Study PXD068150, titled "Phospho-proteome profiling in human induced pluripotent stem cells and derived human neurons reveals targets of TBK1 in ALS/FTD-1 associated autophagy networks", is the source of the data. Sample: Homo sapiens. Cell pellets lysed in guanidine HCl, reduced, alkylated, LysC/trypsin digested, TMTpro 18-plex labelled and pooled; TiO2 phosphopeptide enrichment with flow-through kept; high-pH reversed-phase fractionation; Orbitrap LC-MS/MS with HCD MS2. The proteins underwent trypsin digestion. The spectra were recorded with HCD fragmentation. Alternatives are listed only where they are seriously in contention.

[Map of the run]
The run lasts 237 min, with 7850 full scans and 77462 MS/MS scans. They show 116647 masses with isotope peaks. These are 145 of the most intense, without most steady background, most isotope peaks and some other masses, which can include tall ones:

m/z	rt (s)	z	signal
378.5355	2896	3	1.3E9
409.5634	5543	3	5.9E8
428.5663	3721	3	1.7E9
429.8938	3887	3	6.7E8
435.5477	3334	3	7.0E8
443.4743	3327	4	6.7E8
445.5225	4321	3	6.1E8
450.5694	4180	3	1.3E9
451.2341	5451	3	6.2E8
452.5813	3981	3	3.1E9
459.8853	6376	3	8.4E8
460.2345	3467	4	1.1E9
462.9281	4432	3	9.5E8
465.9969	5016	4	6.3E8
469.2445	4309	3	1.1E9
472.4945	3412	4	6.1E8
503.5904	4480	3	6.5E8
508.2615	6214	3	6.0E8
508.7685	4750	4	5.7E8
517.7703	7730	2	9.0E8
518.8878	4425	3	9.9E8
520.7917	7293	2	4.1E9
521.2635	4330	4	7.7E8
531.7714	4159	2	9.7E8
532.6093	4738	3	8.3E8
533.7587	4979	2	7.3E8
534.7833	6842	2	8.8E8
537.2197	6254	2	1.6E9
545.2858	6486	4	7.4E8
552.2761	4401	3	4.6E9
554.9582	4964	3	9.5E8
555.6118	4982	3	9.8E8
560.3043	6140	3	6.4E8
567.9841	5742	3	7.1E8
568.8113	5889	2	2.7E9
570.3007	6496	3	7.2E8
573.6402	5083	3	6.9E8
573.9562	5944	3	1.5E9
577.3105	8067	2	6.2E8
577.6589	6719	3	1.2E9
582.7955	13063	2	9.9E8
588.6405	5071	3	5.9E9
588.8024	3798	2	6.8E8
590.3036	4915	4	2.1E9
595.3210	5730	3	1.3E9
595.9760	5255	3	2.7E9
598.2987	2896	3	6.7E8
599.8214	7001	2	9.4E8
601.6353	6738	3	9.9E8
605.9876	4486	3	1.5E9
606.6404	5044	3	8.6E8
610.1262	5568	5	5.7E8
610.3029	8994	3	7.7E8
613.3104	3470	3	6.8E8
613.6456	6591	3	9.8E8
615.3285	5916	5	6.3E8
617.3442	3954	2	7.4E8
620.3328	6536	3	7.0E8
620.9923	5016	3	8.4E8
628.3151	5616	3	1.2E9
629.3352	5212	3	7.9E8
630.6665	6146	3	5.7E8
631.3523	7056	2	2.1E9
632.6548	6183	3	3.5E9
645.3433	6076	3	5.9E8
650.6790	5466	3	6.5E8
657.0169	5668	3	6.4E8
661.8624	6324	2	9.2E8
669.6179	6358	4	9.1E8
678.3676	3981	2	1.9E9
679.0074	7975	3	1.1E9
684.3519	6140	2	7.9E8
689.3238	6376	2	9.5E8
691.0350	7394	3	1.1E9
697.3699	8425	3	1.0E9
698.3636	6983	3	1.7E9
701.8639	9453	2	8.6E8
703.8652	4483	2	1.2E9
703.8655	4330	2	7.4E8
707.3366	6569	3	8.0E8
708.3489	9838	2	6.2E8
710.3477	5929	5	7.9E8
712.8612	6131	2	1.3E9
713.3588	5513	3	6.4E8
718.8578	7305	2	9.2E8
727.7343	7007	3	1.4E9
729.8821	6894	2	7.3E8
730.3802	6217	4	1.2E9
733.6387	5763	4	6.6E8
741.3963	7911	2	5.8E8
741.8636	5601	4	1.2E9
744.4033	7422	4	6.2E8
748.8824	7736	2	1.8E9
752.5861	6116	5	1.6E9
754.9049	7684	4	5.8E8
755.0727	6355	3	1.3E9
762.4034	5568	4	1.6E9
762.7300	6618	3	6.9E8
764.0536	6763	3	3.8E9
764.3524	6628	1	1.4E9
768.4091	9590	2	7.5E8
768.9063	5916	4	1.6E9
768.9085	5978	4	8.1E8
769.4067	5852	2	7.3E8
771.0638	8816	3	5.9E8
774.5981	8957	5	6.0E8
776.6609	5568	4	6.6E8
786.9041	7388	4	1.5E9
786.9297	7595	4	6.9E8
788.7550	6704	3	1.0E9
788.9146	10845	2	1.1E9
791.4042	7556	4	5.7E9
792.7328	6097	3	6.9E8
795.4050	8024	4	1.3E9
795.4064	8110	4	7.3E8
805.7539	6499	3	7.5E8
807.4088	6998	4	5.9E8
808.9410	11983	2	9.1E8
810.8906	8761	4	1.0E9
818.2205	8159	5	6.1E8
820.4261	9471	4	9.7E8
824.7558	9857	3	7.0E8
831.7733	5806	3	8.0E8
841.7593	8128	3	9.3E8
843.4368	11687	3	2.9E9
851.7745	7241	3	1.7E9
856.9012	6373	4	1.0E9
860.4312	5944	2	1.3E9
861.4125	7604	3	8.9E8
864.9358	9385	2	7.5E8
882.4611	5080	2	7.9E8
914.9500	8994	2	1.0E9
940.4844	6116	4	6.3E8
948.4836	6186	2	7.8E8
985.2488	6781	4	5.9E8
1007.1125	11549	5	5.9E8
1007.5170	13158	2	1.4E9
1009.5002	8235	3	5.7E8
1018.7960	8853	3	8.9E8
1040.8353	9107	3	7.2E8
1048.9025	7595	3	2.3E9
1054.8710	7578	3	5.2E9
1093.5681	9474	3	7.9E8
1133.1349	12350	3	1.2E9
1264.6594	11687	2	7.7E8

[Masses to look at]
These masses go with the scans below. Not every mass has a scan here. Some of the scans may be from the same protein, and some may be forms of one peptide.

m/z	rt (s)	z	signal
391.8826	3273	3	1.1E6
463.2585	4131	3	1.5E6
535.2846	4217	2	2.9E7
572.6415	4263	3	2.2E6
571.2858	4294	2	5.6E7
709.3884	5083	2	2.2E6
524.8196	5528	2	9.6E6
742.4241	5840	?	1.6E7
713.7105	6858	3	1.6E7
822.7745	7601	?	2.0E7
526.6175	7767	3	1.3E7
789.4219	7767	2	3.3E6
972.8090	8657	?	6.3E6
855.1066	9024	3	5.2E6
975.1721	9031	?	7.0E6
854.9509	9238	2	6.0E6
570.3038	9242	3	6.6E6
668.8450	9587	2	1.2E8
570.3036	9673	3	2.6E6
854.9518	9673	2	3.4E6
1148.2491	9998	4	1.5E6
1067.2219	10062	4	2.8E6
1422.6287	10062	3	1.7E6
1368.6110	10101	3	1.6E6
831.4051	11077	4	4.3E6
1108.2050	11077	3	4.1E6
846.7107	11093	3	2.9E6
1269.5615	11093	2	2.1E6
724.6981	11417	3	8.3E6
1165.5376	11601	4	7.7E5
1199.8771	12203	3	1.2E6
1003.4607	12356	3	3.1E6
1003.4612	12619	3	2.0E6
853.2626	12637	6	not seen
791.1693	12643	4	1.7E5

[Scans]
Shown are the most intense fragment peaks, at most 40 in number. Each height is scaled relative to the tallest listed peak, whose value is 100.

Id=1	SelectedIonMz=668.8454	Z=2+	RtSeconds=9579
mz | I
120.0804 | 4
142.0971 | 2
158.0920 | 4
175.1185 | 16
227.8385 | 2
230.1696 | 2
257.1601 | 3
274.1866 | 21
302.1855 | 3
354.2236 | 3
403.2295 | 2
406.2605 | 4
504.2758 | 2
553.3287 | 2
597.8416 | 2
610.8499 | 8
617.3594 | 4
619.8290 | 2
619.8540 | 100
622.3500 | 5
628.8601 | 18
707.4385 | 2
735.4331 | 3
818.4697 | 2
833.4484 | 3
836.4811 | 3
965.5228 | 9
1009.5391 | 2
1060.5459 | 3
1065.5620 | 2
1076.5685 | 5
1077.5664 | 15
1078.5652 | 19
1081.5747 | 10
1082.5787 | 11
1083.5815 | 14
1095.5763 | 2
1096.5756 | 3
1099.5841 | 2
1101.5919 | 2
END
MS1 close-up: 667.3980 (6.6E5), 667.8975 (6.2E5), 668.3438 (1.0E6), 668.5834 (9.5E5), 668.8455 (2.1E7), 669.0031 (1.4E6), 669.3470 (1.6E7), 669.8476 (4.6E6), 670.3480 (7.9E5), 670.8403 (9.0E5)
Peak labels: 120.08 [F immonium], 158.09 [y1-NH3], 175.12 [y1], 257.16 [y2-NH3], 274.19 [y2], 403.23 [y3], 406.26 [b1], 504.28 [y4], 553.33 [b2], 617.36 [y5], 619.85 [parent-H3PO4++], 622.35 [b3-H3PO4], 735.43 [b4-H3PO4], 833.45 [y7-H3PO4], 836.48 [b5-H3PO4], 965.52 [b6-H3PO4]
Top candidate: (tmtpro)-TFS(ph)LTEVR
Confidence: confident
Protein: Chromosome-associated kinesin KIF4A (KIF4A, O95239)

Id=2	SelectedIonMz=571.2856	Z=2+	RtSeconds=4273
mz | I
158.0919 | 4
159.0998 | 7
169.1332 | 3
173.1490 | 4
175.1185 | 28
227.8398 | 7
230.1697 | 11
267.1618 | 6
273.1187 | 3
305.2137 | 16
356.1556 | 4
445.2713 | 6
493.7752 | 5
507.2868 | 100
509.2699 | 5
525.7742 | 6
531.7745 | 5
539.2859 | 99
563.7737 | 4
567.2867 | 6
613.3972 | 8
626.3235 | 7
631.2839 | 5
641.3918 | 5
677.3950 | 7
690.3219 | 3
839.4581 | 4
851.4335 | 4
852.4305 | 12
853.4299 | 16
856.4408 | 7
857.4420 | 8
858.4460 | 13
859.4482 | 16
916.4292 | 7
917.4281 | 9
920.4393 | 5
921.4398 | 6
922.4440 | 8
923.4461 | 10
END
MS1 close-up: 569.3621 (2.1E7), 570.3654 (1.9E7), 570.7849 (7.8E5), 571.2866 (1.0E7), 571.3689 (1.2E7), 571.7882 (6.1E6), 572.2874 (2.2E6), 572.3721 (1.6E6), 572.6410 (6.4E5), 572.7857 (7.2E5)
Peak labels: 158.09 [y1-NH3], 175.12 [y1], 273.12 [y2-NH3], 305.21 [whole tag], 445.27 [b2-CH4SO], 509.27 [b2], 539.29 [parent-CH4SO++], 626.32 [y6-CH4SO], 641.39 [b4-CH4SO], 690.32 [y6], 852.43 [b5]
Top candidate: (tmtpro)-M(ox)GPVM(ox)DR
Confidence: probable
Protein: Heterogeneous nuclear ribonucleoprotein M (HNRNPM, P52272)

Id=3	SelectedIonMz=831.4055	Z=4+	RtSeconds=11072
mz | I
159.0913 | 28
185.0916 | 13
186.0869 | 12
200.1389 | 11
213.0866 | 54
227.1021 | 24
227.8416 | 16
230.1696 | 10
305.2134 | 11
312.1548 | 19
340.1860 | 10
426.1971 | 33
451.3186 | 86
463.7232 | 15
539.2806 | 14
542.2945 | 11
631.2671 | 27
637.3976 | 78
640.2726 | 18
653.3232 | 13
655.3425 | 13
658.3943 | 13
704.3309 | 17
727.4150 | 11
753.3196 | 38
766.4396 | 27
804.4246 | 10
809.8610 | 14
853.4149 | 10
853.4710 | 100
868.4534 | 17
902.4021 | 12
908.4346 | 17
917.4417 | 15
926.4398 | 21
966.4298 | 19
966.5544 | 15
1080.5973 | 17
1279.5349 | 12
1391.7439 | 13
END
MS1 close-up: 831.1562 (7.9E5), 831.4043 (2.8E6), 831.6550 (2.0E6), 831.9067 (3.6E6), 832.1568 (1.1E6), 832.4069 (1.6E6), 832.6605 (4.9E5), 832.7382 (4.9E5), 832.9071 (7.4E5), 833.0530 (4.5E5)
Peak labels: 159.09 [W immonium], 185.09 [internal PS], 186.09 [internal GQ], 213.09 [internal PD], 227.10 [internal PE], 305.21 [whole tag], 312.15 [internal PDV], 340.19 [internal PEL], 426.20 [internal PDVN], 451.32 [y1], 463.72 [b5-H3PO4++], 539.28 [internal PDVNI], 631.27 [b8-H2O++], 637.40 [y2], 640.27 [b8++], 653.32 [internal PELGQQ], 658.39 [b3-H3PO4], 704.33 [b10-H3PO4++], 753.32 [b10++], 766.44 [y3], 809.86 [b11++], 853.41 [b13-H3PO4++], 853.47 [y4], 902.40 [b13++], 917.44 [b14-H3PO4++], 926.44 [b5-H3PO4], 966.43 [b14++], 966.55 [y5], 1080.60 [y6], 1279.53 [b8], 1391.74 [y9]
Top candidate: (tmtpro)-RQS(ph)ST(ph)PSAPELGQQPDVNISEWK(tmtpro)
Confidence: possible
Other candidates: (tmtpro)-RQSS(ph)T(ph)PSAPELGQQPDVNISEWK(tmtpro) - unlikely; (tmtpro)-RQS(ph)S(ph)TPSAPELGQQPDVNISEWK(tmtpro) - unlikely
Too few site-determining ions to place the modification firmly.
Protein: Phosphorylase b kinase regulatory subunit beta (PHKB, Q93100)

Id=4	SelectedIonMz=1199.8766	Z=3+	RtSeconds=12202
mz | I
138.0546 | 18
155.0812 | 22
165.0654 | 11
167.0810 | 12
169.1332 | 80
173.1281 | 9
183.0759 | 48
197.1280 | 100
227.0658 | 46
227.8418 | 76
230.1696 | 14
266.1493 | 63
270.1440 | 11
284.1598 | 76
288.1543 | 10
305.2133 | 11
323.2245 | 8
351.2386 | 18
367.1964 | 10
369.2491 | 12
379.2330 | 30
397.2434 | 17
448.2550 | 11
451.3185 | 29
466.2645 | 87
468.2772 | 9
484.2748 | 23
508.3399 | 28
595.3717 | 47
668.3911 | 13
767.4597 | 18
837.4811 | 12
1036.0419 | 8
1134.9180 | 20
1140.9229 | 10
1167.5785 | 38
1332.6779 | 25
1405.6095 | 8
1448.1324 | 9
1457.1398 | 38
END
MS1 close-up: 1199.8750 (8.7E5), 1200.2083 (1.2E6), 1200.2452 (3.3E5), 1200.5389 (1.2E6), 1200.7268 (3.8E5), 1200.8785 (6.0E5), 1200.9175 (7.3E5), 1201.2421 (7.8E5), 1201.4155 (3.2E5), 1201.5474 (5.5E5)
Peak labels: -
Top candidate: unidentified

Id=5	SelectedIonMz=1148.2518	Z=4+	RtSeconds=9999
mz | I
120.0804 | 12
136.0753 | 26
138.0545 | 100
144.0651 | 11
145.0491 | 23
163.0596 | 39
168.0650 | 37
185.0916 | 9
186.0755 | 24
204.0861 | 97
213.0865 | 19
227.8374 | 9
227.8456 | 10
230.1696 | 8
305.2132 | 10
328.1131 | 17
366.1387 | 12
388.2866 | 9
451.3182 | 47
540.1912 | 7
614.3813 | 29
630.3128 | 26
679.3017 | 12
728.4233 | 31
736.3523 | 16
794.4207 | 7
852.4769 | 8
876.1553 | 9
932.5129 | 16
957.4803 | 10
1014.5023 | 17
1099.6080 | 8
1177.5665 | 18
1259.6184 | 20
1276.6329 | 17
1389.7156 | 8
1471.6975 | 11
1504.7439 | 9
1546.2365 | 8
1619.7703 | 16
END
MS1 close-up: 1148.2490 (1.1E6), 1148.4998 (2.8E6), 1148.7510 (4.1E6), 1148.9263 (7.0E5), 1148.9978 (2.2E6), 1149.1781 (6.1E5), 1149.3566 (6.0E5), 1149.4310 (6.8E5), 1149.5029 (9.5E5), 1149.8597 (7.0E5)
Peak labels: -
Top candidate: no confident match

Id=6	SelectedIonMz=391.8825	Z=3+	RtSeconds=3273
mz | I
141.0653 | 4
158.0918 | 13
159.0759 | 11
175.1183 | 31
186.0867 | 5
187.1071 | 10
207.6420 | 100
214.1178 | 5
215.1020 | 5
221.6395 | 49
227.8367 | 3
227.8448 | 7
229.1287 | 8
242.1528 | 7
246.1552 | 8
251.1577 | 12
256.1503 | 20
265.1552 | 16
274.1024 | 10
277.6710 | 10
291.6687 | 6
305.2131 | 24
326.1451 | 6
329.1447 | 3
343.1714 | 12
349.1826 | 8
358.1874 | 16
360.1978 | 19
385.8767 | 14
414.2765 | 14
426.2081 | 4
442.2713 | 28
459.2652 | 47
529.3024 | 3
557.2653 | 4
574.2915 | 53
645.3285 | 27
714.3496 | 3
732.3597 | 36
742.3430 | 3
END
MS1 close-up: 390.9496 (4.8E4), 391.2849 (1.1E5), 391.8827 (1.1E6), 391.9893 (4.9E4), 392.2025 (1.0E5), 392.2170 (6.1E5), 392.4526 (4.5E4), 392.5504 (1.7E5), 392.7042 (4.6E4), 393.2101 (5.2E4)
Peak labels: 141.07 [internal SA-H2O], 158.09 [y1-NH3], 159.08 [internal SA], 175.12 [y1], 186.09 [internal NA], 187.11 [internal DV-CO], 214.12 [internal VN], 215.10 [internal DV], 221.64 [b1++], 229.13 [y2-NH3], 246.16 [y2], 256.15 [b2-H2O++], 265.16 [b2++], 274.10 [internal SAD], 291.67 [b3-H2O++], 305.21 [whole tag], 329.14 [internal DVN], 343.17 [y3-NH3], 349.18 [b4-H2O++], 358.19 [b4++], 360.20 [y3], 385.88 [parent-H2O+++], 414.28 [a1], 442.27 [b1], 459.27 [y4], 529.30 [b2], 557.27 [y5-NH3], 574.29 [y5], 645.33 [y6], 714.35 [y7-H2O], 732.36 [y7]
Top candidate: (tmtpro)-HSADVNAR
Confidence: confident
Protein: Serine/threonine-protein phosphatase 6 regulatory ankyrin repeat subunit A (ANKRD28, O15084) (or a close relative)

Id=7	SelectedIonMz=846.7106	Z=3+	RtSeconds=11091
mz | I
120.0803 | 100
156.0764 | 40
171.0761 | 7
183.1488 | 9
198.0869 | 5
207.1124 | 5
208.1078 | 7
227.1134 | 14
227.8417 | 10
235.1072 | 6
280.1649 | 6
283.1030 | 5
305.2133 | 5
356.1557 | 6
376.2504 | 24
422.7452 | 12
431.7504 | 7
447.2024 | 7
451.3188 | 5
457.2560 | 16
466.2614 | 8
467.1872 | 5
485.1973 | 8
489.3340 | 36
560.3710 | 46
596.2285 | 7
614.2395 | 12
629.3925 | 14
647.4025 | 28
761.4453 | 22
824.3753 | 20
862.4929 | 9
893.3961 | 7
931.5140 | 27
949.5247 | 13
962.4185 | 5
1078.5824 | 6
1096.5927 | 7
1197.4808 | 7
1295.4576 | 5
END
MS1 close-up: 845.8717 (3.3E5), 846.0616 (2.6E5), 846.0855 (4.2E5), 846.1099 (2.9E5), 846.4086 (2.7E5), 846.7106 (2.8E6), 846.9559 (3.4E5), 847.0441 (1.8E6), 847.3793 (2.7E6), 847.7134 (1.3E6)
Peak labels: 120.08 [F immonium], 156.08 [y1], 207.11 [internal SF-CO], 227.11 [y2], 235.11 [internal SF], 305.21 [whole tag], 356.16 [y3], 376.25 [b1], 447.20 [y8-H3PO4++], 467.19 [y4-H2O], 485.20 [y4], 489.33 [b2], 560.37 [b3], 596.23 [y5-H2O], 614.24 [y5], 629.39 [b4-H2O], 647.40 [b4], 761.45 [b5], 824.38 [y7], 862.49 [b6], 893.40 [y8-H3PO4], 931.51 [b7-H2O], 949.52 [b7], 1078.58 [b8-H2O], 1096.59 [b8], 1197.48 [y11-H3PO4], 1295.46 [y11]
Top candidate: (tmtpro)-ALASNTSFFSGC(cam)S(ph)PIEEEAH
Confidence: confident
Protein: Chromosome-associated kinesin KIF4A (KIF4A, O95239) (or a close relative)

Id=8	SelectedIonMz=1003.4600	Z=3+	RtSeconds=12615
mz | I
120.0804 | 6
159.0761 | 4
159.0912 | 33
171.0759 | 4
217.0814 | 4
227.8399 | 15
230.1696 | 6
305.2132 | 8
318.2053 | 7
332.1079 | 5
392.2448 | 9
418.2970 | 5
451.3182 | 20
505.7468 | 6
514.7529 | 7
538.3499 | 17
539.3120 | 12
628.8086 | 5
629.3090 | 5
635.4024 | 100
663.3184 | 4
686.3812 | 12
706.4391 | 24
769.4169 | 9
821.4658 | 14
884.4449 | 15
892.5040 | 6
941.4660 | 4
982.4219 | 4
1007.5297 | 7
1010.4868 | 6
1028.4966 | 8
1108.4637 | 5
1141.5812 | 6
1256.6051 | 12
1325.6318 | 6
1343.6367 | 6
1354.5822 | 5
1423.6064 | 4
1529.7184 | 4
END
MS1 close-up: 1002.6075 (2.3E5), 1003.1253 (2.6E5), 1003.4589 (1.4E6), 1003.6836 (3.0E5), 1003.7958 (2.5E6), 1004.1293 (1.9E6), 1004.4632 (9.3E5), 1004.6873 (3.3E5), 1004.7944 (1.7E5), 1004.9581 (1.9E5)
Peak labels: 120.08 [F immonium], 159.08 [internal GT], 159.09 [W immonium], 217.08 [internal SE], 305.21 [whole tag], 318.21 [y3++], 332.11 [internal SED], 392.24 [b1], 451.32 [y1], 538.35 [y2], 539.31 [b2], 635.40 [y3], 686.38 [b3], 706.44 [y4], 769.42 [b4-H3PO4], 821.47 [y5], 884.44 [b5-H3PO4], 892.50 [y6], 941.47 [b6-H3PO4], 982.42 [b5], 1007.53 [y7], 1028.50 [b7-H3PO4], 1108.46 [b7-H2O], 1141.58 [b8-H3PO4], 1256.61 [b9-H3PO4], 1343.64 [b10-H3PO4], 1354.58 [b9], 1423.61 [b10-H2O], 1529.72 [b11-H3PO4]
Top candidate: (tmtpro)-SFFT(ph)DGSLDSWGTSEDADAPSK(tmtpro)
Confidence: confident
Protein: Rho GTPase-activating protein 23 (ARHGAP23, Q9P227)

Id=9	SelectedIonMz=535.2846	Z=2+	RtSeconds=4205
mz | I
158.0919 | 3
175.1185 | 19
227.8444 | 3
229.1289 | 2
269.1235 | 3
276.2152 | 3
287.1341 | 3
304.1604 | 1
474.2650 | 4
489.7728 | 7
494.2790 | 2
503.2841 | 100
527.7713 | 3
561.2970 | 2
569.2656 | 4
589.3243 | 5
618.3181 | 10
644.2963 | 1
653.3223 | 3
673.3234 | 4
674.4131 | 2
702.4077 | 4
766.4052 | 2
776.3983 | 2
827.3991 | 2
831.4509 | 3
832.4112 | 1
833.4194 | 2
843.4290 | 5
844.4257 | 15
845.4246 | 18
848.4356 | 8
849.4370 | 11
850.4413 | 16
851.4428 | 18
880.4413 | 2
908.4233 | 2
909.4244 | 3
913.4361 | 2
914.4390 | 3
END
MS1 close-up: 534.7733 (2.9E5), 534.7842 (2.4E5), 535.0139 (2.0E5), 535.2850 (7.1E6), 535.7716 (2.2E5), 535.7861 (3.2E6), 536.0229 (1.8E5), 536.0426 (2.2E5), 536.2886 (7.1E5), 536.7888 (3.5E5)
Peak labels: 158.09 [y1-NH3], 175.12 [y1], 287.13 [y2-NH3], 304.16 [y2], 474.27 [y4], 503.28 [parent-CH4SO++], 561.30 [y5], 589.32 [b4-CH4SO], 618.32 [y6], 653.32 [b4], 702.41 [b5-CH4SO], 766.41 [b5], 831.45 [b6-CH4SO]
Top candidate: (tmtpro)-M(ox)GSGIER
Confidence: confident
Protein: Heterogeneous nuclear ribonucleoprotein M (HNRNPM, P52272)

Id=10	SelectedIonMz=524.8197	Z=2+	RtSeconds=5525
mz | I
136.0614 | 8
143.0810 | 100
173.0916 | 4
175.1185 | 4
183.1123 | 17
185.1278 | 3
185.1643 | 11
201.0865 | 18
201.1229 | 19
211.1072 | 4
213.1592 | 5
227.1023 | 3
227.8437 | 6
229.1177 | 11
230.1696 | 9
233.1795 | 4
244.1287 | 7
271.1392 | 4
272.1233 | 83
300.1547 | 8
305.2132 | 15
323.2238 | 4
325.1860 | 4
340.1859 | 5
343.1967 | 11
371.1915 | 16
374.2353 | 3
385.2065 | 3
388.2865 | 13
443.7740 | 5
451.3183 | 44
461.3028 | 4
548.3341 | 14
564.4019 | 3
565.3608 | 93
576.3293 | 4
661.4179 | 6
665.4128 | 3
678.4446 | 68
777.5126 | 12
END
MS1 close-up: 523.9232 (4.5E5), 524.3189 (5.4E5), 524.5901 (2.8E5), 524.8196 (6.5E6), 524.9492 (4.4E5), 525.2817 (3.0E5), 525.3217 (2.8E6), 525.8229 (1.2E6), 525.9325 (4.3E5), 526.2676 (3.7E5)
Peak labels: 143.08 [b2], 173.09 [internal AE-CO], 185.16 [internal VL-CO], 201.09 [internal AE], 201.12 [internal EV-CO], 211.11 [internal EV-H2O], 213.16 [internal VL], 229.12 [internal EV], 244.13 [a3], 272.12 [b3], 300.15 [internal AEV], 305.21 [whole tag], 343.20 [a4], 371.19 [b4], 451.32 [y1], 548.33 [y2-NH3], 565.36 [y2], 661.42 [y3-NH3], 678.44 [y3], 777.51 [y4]
Top candidate: AAEVLNK(tmtpro)
Confidence: confident
Protein: Heterogeneous nuclear ribonucleoprotein M (HNRNPM, P52272)

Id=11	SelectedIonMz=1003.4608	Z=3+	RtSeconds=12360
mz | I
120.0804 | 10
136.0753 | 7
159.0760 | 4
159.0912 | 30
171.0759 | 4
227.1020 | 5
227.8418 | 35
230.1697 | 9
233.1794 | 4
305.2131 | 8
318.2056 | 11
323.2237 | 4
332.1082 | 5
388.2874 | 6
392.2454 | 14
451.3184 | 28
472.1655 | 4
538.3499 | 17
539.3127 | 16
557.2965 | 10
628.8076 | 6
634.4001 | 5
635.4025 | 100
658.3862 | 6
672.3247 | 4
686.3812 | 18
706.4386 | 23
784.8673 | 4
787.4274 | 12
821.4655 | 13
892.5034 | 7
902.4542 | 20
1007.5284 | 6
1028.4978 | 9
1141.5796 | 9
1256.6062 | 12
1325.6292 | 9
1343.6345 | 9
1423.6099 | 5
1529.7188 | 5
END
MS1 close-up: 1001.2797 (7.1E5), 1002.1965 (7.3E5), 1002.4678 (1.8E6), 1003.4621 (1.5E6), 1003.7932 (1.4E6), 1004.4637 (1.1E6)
The same precursor as scan 8, but 4 min earlier. A modification may sit on another residue here, which would move the fragments between the two sites. The peaks in common include that scan's y1, y2, y3, y3++, y4, y5, y6 and y7.
Peak labels: 120.08 [F immonium], 159.08 [internal GT], 159.09 [W immonium], 305.21 [whole tag], 318.21 [y3++], 332.11 [internal SED], 392.25 [b1], 451.32 [y1], 538.35 [y2], 539.31 [b2], 635.40 [y3], 658.39 [a3], 686.38 [b3], 706.44 [y4], 787.43 [b4], 821.47 [y5], 892.50 [y6], 902.45 [b5], 1007.53 [y7], 1028.50 [b7-H3PO4], 1141.58 [b8-H3PO4], 1256.61 [b9-H3PO4], 1343.63 [b10-H3PO4], 1423.61 [b10-H2O], 1529.72 [b11-H3PO4]
Top candidate: (tmtpro)-SFFTDGS(ph)LDSWGTSEDADAPSK(tmtpro)
Confidence: confident
Protein: Rho GTPase-activating protein 23 (ARHGAP23, Q9P227)

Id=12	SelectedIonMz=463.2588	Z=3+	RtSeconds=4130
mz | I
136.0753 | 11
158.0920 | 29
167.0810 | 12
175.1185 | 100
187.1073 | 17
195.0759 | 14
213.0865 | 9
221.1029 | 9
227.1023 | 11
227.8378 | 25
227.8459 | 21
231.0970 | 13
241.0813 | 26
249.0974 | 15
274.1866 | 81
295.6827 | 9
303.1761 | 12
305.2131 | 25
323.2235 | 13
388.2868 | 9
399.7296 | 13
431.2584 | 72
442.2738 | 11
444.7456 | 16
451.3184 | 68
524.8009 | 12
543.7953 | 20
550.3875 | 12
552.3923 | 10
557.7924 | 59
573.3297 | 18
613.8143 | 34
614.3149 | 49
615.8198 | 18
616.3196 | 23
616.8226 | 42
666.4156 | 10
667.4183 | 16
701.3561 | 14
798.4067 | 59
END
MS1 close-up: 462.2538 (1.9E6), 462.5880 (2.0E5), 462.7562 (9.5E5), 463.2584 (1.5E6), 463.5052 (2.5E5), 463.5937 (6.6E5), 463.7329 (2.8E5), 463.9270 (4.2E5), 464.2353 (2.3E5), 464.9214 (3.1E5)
Peak labels: 158.09 [y1-NH3], 175.12 [y1], 227.10 [internal PE], 274.19 [y2], 295.68 [b2++], 305.21 [whole tag], 444.75 [b6++], 557.79 [b8++], 573.33 [b2-NH3], 701.36 [y7], 798.41 [y8]
Top candidate: (tmtpro)-ERPSGGPEVR
Confidence: confident
Protein: Folylpolyglutamate synthase, mitochondrial (FPGS, Q05932)

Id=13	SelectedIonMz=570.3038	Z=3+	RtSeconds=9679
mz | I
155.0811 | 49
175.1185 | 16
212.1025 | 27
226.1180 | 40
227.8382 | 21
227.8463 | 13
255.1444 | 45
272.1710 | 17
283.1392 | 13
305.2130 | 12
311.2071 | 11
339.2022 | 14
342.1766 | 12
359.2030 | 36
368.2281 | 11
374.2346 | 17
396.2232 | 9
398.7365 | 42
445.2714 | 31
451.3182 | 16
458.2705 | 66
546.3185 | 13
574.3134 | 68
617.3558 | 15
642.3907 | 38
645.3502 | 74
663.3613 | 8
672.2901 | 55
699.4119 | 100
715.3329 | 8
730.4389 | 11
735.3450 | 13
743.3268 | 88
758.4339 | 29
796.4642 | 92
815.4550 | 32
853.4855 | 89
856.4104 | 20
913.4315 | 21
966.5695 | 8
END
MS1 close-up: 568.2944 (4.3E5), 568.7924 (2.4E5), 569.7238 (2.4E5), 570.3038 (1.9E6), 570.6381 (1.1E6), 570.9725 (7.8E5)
Peak labels: 155.08 [internal GP], 175.12 [y1], 212.10 [internal GPG], 226.12 [internal PGA], 255.14 [y2-NH3], 272.17 [y2], 283.14 [internal GPGA], 305.21 [whole tag], 339.20 [internal ALGP], 342.18 [y3-NH3], 359.20 [y3], 398.74 [y8++], 445.27 [b2-H3PO4], 458.27 [y4], 574.31 [b3-H3PO4], 642.39 [y6], 645.35 [b4-H3PO4], 672.29 [b3], 699.41 [y7], 715.33 [a4], 743.33 [b4], 758.43 [b5-H3PO4], 796.46 [y8], 815.46 [b6-H3PO4], 853.49 [y9], 856.41 [b5], 913.43 [b6], 966.57 [y10]
Top candidate: (tmtpro)-S(ph)AEALGPGALVSPR
Confidence: confident
Protein: Rho GTPase-activating protein 23 (ARHGAP23, Q9P227)

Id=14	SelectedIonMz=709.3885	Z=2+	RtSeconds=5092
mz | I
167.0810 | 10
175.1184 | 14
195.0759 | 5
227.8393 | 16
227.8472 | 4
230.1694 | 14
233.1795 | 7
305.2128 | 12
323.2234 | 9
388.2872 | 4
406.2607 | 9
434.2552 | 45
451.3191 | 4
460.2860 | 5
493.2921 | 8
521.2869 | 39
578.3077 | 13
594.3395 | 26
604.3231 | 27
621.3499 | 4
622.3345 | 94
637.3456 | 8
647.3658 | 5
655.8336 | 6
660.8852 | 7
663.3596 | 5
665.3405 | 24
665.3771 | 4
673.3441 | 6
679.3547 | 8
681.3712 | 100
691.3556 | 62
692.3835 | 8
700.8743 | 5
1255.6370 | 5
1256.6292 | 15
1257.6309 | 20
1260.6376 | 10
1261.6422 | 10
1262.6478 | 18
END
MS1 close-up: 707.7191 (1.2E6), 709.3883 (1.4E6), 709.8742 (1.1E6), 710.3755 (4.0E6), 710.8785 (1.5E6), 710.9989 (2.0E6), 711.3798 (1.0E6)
Peak labels: 175.12 [y1], 305.21 [whole tag], 460.29 [y4], 700.87 [parent-NH3++]
Top candidate: (tmtpro)-NQGPQESVVR
Confidence: possible
Other candidates: (tmtpro)-TSQGFGFTLR - unlikely
Different peptides fit this precursor.
Protein: Periplakin (PPL, O60437), if the peptide is right

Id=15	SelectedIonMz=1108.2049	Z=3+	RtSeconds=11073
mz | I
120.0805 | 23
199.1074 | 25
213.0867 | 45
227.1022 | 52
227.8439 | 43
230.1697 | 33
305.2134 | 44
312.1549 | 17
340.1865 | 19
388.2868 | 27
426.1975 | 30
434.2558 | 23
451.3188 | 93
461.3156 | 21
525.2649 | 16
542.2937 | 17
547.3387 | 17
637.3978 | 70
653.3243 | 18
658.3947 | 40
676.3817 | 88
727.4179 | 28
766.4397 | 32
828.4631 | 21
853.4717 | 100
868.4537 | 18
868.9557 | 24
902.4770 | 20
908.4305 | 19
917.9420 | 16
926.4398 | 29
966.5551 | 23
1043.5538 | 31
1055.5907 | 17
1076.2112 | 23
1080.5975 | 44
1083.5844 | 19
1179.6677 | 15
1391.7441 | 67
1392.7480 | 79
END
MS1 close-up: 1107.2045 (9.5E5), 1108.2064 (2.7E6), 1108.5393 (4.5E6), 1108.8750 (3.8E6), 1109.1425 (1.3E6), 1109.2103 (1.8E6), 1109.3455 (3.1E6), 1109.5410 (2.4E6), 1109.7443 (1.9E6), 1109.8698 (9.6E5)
Peak labels: 305.21 [whole tag], 312.15 [internal PDV], 340.19 [internal PEL], 426.20 [internal PDVN], 451.32 [y1], 461.32 [b1], 525.26 [internal PELGQ], 637.40 [y2], 653.32 [internal PELGQQ], 658.39 [b3-H3PO4], 766.44 [y3], 853.47 [y4], 926.44 [b5-H3PO4], 966.56 [y5], 1080.60 [y6], 1179.67 [y7], 1391.74 [y9], 1392.75 [y9 isotope]
Top candidate: (tmtpro)-RQS(ph)ST(ph)PSAPELGQQPDVNISEWK(tmtpro)
Confidence: possible
Other candidates: (tmtpro)-RQSS(ph)T(ph)PSAPELGQQPDVNISEWK(tmtpro) - unlikely; (tmtpro)-RQS(ph)S(ph)TPSAPELGQQPDVNISEWK(tmtpro) - unlikely; (tmtpro)-RQS(ph)STPS(ph)APELGQQPDVNISEWK(tmtpro) - unlikely
Too few site-determining ions to place the modification firmly.
Protein: Phosphorylase b kinase regulatory subunit beta (PHKB, Q93100)

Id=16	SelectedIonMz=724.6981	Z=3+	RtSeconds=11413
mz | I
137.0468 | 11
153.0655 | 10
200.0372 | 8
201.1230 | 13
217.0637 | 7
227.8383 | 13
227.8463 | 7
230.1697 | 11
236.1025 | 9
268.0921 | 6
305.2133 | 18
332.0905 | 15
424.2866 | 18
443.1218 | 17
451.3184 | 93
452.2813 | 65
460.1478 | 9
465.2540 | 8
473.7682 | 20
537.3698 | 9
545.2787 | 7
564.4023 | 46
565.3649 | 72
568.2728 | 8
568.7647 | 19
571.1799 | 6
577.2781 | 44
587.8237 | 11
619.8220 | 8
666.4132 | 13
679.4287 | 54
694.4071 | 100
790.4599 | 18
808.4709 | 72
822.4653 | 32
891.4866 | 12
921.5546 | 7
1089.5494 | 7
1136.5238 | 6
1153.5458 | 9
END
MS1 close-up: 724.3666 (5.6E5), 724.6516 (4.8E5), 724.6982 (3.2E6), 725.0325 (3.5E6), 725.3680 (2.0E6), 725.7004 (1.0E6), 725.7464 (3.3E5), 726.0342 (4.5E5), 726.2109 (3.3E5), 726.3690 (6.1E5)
Peak labels: 305.21 [whole tag], 424.29 [a1], 451.32 [y1], 452.28 [b1], 537.37 [a2], 564.40 [y2], 565.36 [b2], 666.41 [a3], 679.43 [y3], 694.41 [b3], 790.46 [y4-H2O], 808.47 [y4], 822.47 [b4], 891.49 [b5-H3PO4], 921.55 [y5], 1153.55 [b7-H3PO4]
Top candidate: (tmtpro)-FLEQS(ph)M(ox)DIEDLK(tmtpro)
Confidence: confident
Protein: Chromosome-associated kinesin KIF4A (KIF4A, O95239) (or a close relative)

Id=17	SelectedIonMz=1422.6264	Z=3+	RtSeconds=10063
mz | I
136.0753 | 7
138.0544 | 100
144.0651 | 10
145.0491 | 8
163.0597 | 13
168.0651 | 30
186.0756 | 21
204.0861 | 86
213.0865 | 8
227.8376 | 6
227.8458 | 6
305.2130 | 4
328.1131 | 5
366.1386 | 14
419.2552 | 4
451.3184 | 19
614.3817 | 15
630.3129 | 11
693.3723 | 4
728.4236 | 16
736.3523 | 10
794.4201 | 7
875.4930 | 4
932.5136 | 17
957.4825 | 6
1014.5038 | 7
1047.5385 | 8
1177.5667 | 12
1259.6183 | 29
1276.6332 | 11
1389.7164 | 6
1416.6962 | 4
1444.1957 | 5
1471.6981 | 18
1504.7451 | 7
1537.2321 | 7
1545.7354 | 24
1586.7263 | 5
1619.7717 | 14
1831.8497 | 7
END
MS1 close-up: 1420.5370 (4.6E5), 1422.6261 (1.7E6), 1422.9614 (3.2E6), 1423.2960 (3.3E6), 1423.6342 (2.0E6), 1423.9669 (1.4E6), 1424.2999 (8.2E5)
Peak labels: 136.08 [Y immonium], 138.05 [HexNAc fragment], 144.07 [HexNAc fragment], 168.07 [HexNAc-2H2O], 186.08 [HexNAc-H2O], 204.09 [HexNAc], 213.09 [internal DP], 305.21 [whole tag], 328.11 [internal DDP], 366.14 [HexHexNAc], 419.26 [b1], 451.32 [y1], 614.38 [y2], 630.31 [y8++], 728.42 [y3], 736.35 [y10++], 875.49 [y4], 932.51 [y5], 1047.54 [y6], 1259.62 [y8], 1416.70 [b10], 1444.20 [Y0++], 1471.70 [y10], 1545.74 [Y1++], 1586.73 [y11]
Top candidate: (tmtpro)-N(HexNAc2Hex6)ATYGYVLDDPDPDDGFNYK(tmtpro)
Confidence: probable
Protein: Calumenin (CALU, O43852)

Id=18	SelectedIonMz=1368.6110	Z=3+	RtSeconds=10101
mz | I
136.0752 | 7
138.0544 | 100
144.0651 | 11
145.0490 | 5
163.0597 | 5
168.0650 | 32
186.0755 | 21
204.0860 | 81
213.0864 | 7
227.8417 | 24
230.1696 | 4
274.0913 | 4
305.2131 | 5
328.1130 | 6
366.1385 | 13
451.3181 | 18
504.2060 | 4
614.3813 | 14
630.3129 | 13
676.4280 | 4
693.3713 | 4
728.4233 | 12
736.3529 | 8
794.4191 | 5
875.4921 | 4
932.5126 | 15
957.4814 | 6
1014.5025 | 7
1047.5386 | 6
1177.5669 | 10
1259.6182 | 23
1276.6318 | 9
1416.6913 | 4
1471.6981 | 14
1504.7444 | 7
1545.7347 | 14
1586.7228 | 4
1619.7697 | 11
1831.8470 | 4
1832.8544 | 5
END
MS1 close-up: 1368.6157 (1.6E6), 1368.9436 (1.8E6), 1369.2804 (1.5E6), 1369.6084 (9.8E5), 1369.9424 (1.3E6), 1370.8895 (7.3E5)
Peak labels: -
Top candidate: no peptide assigned

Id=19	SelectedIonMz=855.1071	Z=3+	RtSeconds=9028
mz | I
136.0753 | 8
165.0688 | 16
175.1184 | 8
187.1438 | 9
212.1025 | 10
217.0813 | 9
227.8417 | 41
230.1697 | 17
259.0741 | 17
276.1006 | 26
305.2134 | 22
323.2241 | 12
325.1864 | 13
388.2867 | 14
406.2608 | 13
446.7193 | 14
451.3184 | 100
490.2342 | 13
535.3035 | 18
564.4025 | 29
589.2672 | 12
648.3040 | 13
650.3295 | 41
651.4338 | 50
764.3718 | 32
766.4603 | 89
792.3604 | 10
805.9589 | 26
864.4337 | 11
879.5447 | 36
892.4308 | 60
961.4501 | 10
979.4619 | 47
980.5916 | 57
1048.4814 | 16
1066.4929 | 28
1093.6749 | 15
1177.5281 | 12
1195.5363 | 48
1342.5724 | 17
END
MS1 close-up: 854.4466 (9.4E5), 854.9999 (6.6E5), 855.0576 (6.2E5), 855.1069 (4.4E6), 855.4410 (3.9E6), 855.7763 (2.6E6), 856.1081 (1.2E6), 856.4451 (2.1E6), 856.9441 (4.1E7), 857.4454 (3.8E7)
Peak labels: 217.08 [internal SE], 276.10 [internal M(ox)Q], 305.21 [whole tag], 406.26 [b1], 451.32 [y1], 490.23 [internal M(ox)QLT], 535.30 [b2], 564.40 [y2], 650.33 [b3], 651.43 [y3], 764.37 [b4], 766.46 [y4], 864.43 [a5], 879.54 [y5], 892.43 [b5], 961.45 [b6-H2O], 979.46 [b6], 980.59 [y6], 1048.48 [b7-H2O], 1066.49 [b7], 1093.67 [y7], 1177.53 [b8-H2O], 1195.54 [b8], 1342.57 [b9]
Top candidate: (tmtpro)-TEDNQSSEM(ox)QLTIDSLK(tmtpro)
Confidence: confident
Protein: Soluble lamin-associated protein of 75 kDa (FAM169A, Q9Y6X4)

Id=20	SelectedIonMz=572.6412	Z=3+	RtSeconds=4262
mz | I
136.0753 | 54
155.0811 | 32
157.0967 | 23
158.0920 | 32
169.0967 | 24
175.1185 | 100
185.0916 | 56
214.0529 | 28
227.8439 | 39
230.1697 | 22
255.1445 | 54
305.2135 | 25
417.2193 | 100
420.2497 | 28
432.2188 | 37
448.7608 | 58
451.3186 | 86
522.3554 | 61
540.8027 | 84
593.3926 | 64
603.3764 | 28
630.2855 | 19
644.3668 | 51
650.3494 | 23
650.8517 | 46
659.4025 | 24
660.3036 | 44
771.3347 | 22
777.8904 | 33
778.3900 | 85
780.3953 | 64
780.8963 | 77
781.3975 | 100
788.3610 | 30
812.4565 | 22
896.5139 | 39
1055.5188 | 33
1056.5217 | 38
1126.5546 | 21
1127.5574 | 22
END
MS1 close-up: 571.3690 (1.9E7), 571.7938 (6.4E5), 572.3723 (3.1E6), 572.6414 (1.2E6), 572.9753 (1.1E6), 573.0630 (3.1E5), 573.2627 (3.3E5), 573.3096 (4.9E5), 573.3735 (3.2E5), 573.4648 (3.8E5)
Peak labels: 158.09 [y1-NH3], 175.12 [y1], 305.21 [whole tag], 417.22 [y3], 644.37 [b3-NH3], 650.35 [b10++], 660.30 [y6], 771.33 [y7-NH3], 788.36 [y7], 812.46 [b5-NH3], 1055.52 [y10], 1056.52 [y10 isotope], 1126.55 [y11], 1127.56 [y11 isotope]
Top candidate: (tmtpro)-ERAPAVQGADNQR
Confidence: confident
Protein: Coiled-coil domain-containing protein 8 (CCDC8, Q9H0W5)

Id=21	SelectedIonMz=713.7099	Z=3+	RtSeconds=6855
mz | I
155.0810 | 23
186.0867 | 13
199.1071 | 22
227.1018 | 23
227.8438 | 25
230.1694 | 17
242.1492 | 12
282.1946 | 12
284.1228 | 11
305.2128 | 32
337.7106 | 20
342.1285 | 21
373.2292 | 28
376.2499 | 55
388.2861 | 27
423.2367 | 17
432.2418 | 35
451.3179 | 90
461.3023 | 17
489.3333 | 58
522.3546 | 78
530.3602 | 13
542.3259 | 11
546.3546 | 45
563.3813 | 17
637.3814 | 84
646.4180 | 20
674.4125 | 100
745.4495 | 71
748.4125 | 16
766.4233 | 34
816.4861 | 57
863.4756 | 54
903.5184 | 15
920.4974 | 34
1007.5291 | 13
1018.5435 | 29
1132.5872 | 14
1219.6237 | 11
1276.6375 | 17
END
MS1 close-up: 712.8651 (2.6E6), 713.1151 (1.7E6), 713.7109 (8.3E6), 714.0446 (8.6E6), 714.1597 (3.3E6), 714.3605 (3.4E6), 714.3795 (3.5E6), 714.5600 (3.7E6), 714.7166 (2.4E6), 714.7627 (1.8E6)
Peak labels: 155.08 [internal GP], 186.09 [internal GQ], 199.11 [internal PE-CO], 227.10 [internal PE], 284.12 [internal GPE], 305.21 [whole tag], 342.13 [internal PED], 376.25 [b1], 423.24 [y5-H2O++], 432.24 [y5++], 451.32 [y1], 489.33 [b2], 522.35 [y2], 546.35 [b3], 637.38 [y3], 646.42 [a4], 674.41 [b4], 745.45 [b5], 748.41 [y4-H2O], 766.42 [y4], 816.49 [b6], 863.48 [y5], 903.52 [b7], 920.50 [y6], 1007.53 [y7], 1018.54 [b8], 1132.59 [b9], 1219.62 [b10], 1276.64 [b11]
Top candidate: (tmtpro)-ALGQAASDNSGPEDAK(tmtpro)
Confidence: confident
Protein: BOS complex subunit NOMO1 (NOMO1, Q15155) (or a close relative)

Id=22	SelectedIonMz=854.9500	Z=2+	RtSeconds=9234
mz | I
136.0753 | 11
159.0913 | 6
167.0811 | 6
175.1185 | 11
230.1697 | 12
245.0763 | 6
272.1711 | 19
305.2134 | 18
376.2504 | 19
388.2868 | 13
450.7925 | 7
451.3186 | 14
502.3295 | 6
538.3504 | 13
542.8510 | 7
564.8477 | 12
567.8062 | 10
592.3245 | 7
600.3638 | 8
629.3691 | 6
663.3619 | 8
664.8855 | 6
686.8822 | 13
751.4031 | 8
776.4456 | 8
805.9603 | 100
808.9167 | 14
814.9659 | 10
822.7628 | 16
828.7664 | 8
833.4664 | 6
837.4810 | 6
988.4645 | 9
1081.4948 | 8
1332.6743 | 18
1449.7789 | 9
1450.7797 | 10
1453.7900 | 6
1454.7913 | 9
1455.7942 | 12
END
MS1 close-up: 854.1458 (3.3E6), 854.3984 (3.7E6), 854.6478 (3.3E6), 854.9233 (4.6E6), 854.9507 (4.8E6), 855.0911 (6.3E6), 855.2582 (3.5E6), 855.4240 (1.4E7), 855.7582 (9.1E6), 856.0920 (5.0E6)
Peak labels: 175.12 [y1], 272.17 [y2], 305.21 [whole tag], 592.32 [b3], 663.36 [b4], 776.45 [b5], 805.96 [parent-H3PO4++], 833.47 [b6]
Top candidate: (tmtpro)-SAEALGPGALVS(ph)PR
Confidence: probable
Protein: Rho GTPase-activating protein 23 (ARHGAP23, Q9P227)

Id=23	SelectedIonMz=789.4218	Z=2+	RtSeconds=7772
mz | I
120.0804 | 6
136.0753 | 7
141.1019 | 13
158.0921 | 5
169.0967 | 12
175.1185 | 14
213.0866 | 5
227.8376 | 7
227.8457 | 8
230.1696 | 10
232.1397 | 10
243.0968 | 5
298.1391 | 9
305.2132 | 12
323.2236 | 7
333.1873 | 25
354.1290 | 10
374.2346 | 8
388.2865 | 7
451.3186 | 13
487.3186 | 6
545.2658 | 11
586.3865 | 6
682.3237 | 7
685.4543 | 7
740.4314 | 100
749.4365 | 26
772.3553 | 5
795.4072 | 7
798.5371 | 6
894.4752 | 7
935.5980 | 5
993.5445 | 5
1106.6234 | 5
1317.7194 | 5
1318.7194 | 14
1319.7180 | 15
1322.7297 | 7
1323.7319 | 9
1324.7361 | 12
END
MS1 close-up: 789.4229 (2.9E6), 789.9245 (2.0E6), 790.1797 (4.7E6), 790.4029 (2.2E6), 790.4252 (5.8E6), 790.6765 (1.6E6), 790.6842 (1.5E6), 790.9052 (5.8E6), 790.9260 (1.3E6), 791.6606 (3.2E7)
Peak labels: 158.09 [y1-NH3], 175.12 [y1], 213.09 [internal PD], 232.14 [y2], 305.21 [whole tag], 333.19 [y3], 487.32 [b2-H3PO4], 545.27 [y5], 586.39 [b3-H3PO4], 682.32 [y6], 685.45 [b4-H3PO4], 740.43 [parent-H3PO4++], 795.41 [y7], 798.54 [b5-H3PO4], 894.48 [y8], 935.60 [b6-H3PO4], 993.54 [y9], 1106.62 [y10]
Top candidate: (tmtpro)-S(ph)IVVIHPDTGR
Confidence: confident
Protein: Periplakin (PPL, O60437)

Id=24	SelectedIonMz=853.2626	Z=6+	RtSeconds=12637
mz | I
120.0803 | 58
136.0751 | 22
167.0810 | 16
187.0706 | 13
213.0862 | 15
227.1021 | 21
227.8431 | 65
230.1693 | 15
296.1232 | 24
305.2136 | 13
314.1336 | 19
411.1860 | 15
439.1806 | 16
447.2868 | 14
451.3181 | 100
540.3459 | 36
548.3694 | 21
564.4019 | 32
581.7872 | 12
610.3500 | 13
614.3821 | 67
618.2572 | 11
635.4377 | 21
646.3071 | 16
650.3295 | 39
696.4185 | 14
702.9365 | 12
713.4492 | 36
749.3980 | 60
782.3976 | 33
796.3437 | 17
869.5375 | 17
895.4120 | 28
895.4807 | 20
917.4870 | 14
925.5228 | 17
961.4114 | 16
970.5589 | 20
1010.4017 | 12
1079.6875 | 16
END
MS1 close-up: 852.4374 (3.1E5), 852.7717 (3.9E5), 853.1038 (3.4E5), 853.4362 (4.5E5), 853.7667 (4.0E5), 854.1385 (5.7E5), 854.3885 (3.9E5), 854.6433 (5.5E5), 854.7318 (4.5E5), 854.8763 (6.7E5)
Peak labels: 305.21 [whole tag], 451.32 [y1], 564.40 [y2], 650.33 [b3]
Top candidate: (tmtpro)-ESELEPMNGEIM(ox)DDSLK(tmtpro)TSLITEEEDSTSEVLDEELK(tmtpro) at M+1
Confidence: possible
Other candidates: (tmtpro)-ESELEPM(ox)NGEIMDDSLK(tmtpro)TSLITEEEDSTSEVLDEELK(tmtpro) at M+1 - unlikely
Too few site-determining ions to place the modification firmly.
Protein: Soluble lamin-associated protein of 75 kDa (FAM169A, Q9Y6X4), if the peptide is right

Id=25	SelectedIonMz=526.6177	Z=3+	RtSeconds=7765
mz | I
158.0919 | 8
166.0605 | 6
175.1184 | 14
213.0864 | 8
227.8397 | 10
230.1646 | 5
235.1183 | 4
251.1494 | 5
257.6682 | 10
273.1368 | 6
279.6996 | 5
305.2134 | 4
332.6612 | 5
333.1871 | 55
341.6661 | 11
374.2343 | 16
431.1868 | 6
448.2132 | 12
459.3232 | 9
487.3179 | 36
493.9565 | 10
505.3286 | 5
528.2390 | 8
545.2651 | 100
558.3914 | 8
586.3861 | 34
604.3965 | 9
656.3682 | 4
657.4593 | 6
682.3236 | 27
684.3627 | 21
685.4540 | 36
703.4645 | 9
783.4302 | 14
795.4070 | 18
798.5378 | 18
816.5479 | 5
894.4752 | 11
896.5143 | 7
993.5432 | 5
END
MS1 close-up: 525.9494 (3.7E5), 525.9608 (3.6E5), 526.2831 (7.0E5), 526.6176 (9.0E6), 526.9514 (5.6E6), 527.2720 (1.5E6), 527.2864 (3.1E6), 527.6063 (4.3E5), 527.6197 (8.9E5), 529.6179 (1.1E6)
The same neutral mass as scan 23, in a different charge state and at about the same time. The peaks in common include that scan's y1, y3, y5, y6, y7, y8 and y9.
Peak labels: 158.09 [y1-NH3], 175.12 [y1], 213.09 [internal PD], 235.12 [internal HP], 251.15 [internal IH], 273.14 [y5++], 305.21 [whole tag], 332.66 [y6-H2O++], 333.19 [y3], 341.67 [y6++], 431.19 [y4-NH3], 448.21 [y4], 487.32 [b2-H3PO4], 493.96 [parent-H3PO4+++], 528.24 [y5-NH3], 545.27 [y5], 586.39 [b3-H3PO4], 656.37 [a3], 682.32 [y6], 684.36 [b3], 685.45 [b4-H3PO4], 783.43 [b4], 795.41 [y7], 798.54 [b5-H3PO4], 894.48 [y8], 896.51 [b5], 993.54 [y9]
Top candidate: (tmtpro)-S(ph)IVVIHPDTGR
Confidence: confident
Protein: Periplakin (PPL, O60437)

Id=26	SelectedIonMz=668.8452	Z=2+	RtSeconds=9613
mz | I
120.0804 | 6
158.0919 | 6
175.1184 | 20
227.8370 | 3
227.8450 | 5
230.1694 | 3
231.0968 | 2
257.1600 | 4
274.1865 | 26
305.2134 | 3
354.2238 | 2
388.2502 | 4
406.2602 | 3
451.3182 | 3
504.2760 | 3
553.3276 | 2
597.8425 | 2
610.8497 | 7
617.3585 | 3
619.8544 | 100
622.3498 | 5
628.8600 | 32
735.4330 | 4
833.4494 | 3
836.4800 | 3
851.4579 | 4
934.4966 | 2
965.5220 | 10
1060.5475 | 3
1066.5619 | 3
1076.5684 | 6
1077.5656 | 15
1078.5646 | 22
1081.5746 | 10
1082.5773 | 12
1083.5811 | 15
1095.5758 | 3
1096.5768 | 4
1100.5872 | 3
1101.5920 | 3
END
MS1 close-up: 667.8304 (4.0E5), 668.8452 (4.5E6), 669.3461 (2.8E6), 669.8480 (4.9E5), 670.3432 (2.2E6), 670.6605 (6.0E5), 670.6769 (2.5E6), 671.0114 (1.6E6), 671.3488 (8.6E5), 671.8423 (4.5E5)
The same precursor as scan 1. Shared peaks include scan 1's b1, b2, y1, y2, y4 and y5.
Peak labels: 120.08 [F immonium], 158.09 [y1-NH3], 175.12 [y1], 231.10 [internal TE], 257.16 [y2-NH3], 274.19 [y2], 305.21 [whole tag], 406.26 [b1], 504.28 [y4], 553.33 [b2], 617.36 [y5], 619.85 [parent-H3PO4++], 622.35 [b3-H3PO4], 735.43 [b4-H3PO4], 833.45 [y7-H3PO4], 836.48 [b5-H3PO4], 965.52 [b6-H3PO4]
Top candidate: (tmtpro)-TFS(ph)LTEVR
Confidence: probable
Protein: Chromosome-associated kinesin KIF4A (KIF4A, O95239)

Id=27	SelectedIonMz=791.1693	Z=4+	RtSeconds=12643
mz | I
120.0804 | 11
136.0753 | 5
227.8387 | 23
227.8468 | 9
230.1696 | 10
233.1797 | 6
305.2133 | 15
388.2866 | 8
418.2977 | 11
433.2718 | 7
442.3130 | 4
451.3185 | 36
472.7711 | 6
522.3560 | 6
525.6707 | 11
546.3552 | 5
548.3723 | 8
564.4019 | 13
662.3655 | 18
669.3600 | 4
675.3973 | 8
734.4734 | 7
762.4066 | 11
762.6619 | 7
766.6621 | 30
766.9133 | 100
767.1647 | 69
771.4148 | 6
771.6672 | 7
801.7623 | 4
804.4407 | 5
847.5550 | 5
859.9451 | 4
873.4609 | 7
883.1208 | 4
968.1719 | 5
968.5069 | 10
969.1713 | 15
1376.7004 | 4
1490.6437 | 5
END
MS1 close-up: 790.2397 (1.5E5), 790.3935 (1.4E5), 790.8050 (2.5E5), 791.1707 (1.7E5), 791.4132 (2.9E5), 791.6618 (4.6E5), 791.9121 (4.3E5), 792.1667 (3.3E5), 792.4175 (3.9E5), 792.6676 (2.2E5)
Peak labels: 305.21 [whole tag], 433.27 [b1], 451.32 [y1], 546.36 [b2], 564.40 [y2], 675.40 [b3], 734.47 [y4-H3PO4], 804.44 [b4], 847.56 [y5-H3PO4], 859.95 [b9++], 873.46 [b5-H3PO4]
Top candidate: (tmtpro)-QLEES(ph)VSEK(tmtpro)EQQLLS(ph)TLK(tmtpro)
Confidence: possible
Other candidates: (tmtpro)-QLEES(ph)VSEK(tmtpro)EQQLLST(ph)LK(tmtpro) - unlikely; (tmtpro)-QLEESVS(ph)EK(tmtpro)EQQLLS(ph)TLK(tmtpro) - unlikely; (tmtpro)-QLEESVS(ph)EK(tmtpro)EQQLLST(ph)LK(tmtpro) - unlikely
Too few site-determining ions to place the modification firmly.
Protein: Chromosome-associated kinesin KIF4A (KIF4A, O95239)

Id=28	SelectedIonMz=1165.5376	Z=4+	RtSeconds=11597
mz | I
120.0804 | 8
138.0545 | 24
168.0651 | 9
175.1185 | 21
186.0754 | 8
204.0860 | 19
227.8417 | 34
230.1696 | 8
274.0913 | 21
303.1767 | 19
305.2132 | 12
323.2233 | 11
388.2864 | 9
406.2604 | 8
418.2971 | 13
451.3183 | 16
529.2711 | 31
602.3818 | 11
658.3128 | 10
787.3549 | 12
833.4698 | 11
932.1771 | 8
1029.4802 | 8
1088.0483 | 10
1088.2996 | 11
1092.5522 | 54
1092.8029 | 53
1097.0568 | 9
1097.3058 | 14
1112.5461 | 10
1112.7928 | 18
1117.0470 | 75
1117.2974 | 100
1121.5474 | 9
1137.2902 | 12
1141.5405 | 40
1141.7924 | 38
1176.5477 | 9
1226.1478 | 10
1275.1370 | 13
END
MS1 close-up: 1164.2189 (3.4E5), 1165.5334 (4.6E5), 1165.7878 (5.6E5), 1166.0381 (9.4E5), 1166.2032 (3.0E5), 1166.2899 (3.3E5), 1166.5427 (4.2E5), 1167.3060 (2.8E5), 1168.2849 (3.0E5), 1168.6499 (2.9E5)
Peak labels: 120.08 [F immonium], 175.12 [y1], 303.18 [y2], 305.21 [whole tag], 406.26 [b1], 529.27 [y4], 658.31 [y5], 787.35 [y6], 1029.48 [y8], 1176.55 [y9]
Top candidate: (tmtpro)-TS(ph)QTSLTASINK(tmtpro)LES(ph)TARPS(ph)ESSEEFLEEEPEQR
Confidence: unlikely
Other candidates: (tmtpro)-TS(ph)QTSLTASINK(tmtpro)LES(ph)T(ph)ARPSESSEEFLEEEPEQR - unlikely; (tmtpro)-TS(ph)QTSLTASINK(tmtpro)LEST(ph)ARPS(ph)ESSEEFLEEEPEQR - unlikely; (tmtpro)-TSQT(ph)SLTASINK(tmtpro)LES(ph)TARPS(ph)ESSEEFLEEEPEQR - unlikely
Too few site-determining ions to place the modification firmly.
Protein: Soluble lamin-associated protein of 75 kDa (FAM169A, Q9Y6X4), if the peptide is right

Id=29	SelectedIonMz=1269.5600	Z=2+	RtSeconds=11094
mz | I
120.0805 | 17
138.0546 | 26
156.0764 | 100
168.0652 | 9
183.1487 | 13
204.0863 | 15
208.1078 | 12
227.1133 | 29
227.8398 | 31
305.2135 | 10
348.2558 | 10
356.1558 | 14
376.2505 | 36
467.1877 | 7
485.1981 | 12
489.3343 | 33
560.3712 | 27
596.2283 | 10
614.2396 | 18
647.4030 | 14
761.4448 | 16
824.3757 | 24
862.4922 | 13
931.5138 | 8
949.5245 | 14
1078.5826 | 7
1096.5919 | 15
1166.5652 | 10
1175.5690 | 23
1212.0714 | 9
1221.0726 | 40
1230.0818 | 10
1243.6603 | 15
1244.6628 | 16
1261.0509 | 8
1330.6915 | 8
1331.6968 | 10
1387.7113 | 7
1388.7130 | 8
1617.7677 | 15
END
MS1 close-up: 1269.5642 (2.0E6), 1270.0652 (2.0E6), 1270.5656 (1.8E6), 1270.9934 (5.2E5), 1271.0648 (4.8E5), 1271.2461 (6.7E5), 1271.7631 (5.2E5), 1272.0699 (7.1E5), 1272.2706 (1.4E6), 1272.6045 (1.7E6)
Same neutral mass as scan 7, at another charge and at about the same time. The peaks in common include scan 7's b7, b8, y1, y2, y3, y4, y5 and y7.
Peak labels: 120.08 [F immonium], 156.08 [y1], 227.11 [y2], 305.21 [whole tag], 348.26 [a1], 356.16 [y3], 376.25 [b1], 467.19 [y4-H2O], 485.20 [y4], 489.33 [b2], 560.37 [b3], 596.23 [y5-H2O], 614.24 [y5], 647.40 [b4], 761.44 [b5], 824.38 [y7], 862.49 [b6], 931.51 [b7-H2O], 949.52 [b7], 1078.58 [b8-H2O], 1096.59 [b8], 1243.66 [b9], 1244.66 [b9 isotope], 1261.05 [parent-NH3++], 1330.69 [b10], 1331.70 [b10 isotope], 1387.71 [b11], 1388.71 [b11 isotope]
Top candidate: (tmtpro)-ALASNTSFFSGC(cam)S(ph)PIEEEAH
Confidence: confident
Protein: Chromosome-associated kinesin KIF4A (KIF4A, O95239) (or a close relative)

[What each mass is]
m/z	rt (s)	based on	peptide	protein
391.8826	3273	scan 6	(tmtpro)-HSADVNAR	ANKRD28 (or a close relative)
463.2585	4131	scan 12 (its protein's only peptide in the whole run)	(tmtpro)-ERPSGGPEVR	FPGS (rests on one peptide)
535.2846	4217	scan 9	(tmtpro)-M(ox)GSGIER	HNRNPM
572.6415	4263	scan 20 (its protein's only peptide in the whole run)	(tmtpro)-ERAPAVQGADNQR	CCDC8 (rests on one peptide)
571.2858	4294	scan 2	(tmtpro)-M(ox)GPVM(ox)DR	HNRNPM
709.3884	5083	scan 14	(tmtpro)-NQGPQESVVR (uncertain)	PPL, if the peptide is right
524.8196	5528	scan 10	AAEVLNK(tmtpro)	HNRNPM
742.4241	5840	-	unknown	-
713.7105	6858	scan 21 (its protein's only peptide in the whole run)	(tmtpro)-ALGQAASDNSGPEDAK(tmtpro)	NOMO1 (or a close relative) (rests on one peptide)
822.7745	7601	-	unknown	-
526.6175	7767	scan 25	(tmtpro)-S(ph)IVVIHPDTGR	PPL
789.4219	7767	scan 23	(tmtpro)-S(ph)IVVIHPDTGR	PPL
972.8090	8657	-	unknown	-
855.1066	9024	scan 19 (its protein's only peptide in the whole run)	(tmtpro)-TEDNQSSEM(ox)QLTIDSLK(tmtpro)	FAM169A (rests on one peptide)
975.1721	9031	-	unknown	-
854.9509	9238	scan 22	(tmtpro)-SAEALGPGALVS(ph)PR	ARHGAP23
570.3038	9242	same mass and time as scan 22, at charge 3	(tmtpro)-SAEALGPGALVS(ph)PR	ARHGAP23
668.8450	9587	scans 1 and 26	(tmtpro)-TFS(ph)LTEVR	KIF4A
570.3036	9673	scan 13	(tmtpro)-S(ph)AEALGPGALVSPR	ARHGAP23
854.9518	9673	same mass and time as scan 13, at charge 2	(tmtpro)-S(ph)AEALGPGALVSPR	ARHGAP23
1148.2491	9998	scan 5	unknown	-
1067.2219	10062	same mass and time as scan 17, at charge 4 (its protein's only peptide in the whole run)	(tmtpro)-N(HexNAc2Hex6)ATYGYVLDDPDPDDGFNYK(tmtpro)	CALU (rests on one peptide)
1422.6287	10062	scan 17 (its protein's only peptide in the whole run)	(tmtpro)-N(HexNAc2Hex6)ATYGYVLDDPDPDDGFNYK(tmtpro)	CALU (rests on one peptide)
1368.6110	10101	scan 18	unknown	-
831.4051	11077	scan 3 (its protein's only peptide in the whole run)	(tmtpro)-RQS(ph)ST(ph)PSAPELGQQPDVNISEWK(tmtpro) (site uncertain)	PHKB (rests on one peptide)
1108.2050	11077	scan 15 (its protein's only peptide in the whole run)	(tmtpro)-RQS(ph)ST(ph)PSAPELGQQPDVNISEWK(tmtpro) (site uncertain)	PHKB (rests on one peptide)
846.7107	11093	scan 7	(tmtpro)-ALASNTSFFSGC(cam)S(ph)PIEEEAH	KIF4A (or a close relative)
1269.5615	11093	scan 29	(tmtpro)-ALASNTSFFSGC(cam)S(ph)PIEEEAH	KIF4A (or a close relative)
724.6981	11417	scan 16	(tmtpro)-FLEQS(ph)M(ox)DIEDLK(tmtpro)	KIF4A (or a close relative)
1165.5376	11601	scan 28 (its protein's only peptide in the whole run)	(tmtpro)-TS(ph)QTSLTASINK(tmtpro)LES(ph)TARPS(ph)ESSEEFLEEEPEQR (only a guess)	FAM169A, if the peptide is right (rests on one peptide)
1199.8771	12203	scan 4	unknown	-
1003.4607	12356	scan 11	(tmtpro)-SFFTDGS(ph)LDSWGTSEDADAPSK(tmtpro)	ARHGAP23
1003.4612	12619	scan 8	(tmtpro)-SFFT(ph)DGSLDSWGTSEDADAPSK(tmtpro)	ARHGAP23
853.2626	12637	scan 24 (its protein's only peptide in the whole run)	(tmtpro)-ESELEPMNGEIM(ox)DDSLK(tmtpro)TSLITEEEDSTSEVLDEELK(tmtpro) at M+1 (only a guess)	FAM169A, if the peptide is right (rests on one peptide)
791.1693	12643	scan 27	(tmtpro)-QLEES(ph)VSEK(tmtpro)EQQLLS(ph)TLK(tmtpro) (site uncertain)	KIF4A

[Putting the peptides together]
- Scans 1, 7, 16, 26, 27 and 29: 4 peptides of Chromosome-associated kinesin KIF4A (KIF4A, O95239). These scans cover residues 799-806, 947-964, 1034-1045 and 1213-1232 of its 1232 residues. 2 of the peptides could also come from a close relative.
- Scans 2, 9 and 10: 3 peptides of Heterogeneous nuclear ribonucleoprotein M (HNRNPM, P52272). These scans cover residues 128-134, 450-456 and 544-550 of its 730 residues.
- Scans 8, 11, 13 and 22: 2 peptides of Rho GTPase-activating protein 23 (ARHGAP23, Q9P227). These scans cover residues 361-374 and 653-674 of its 1491 residues.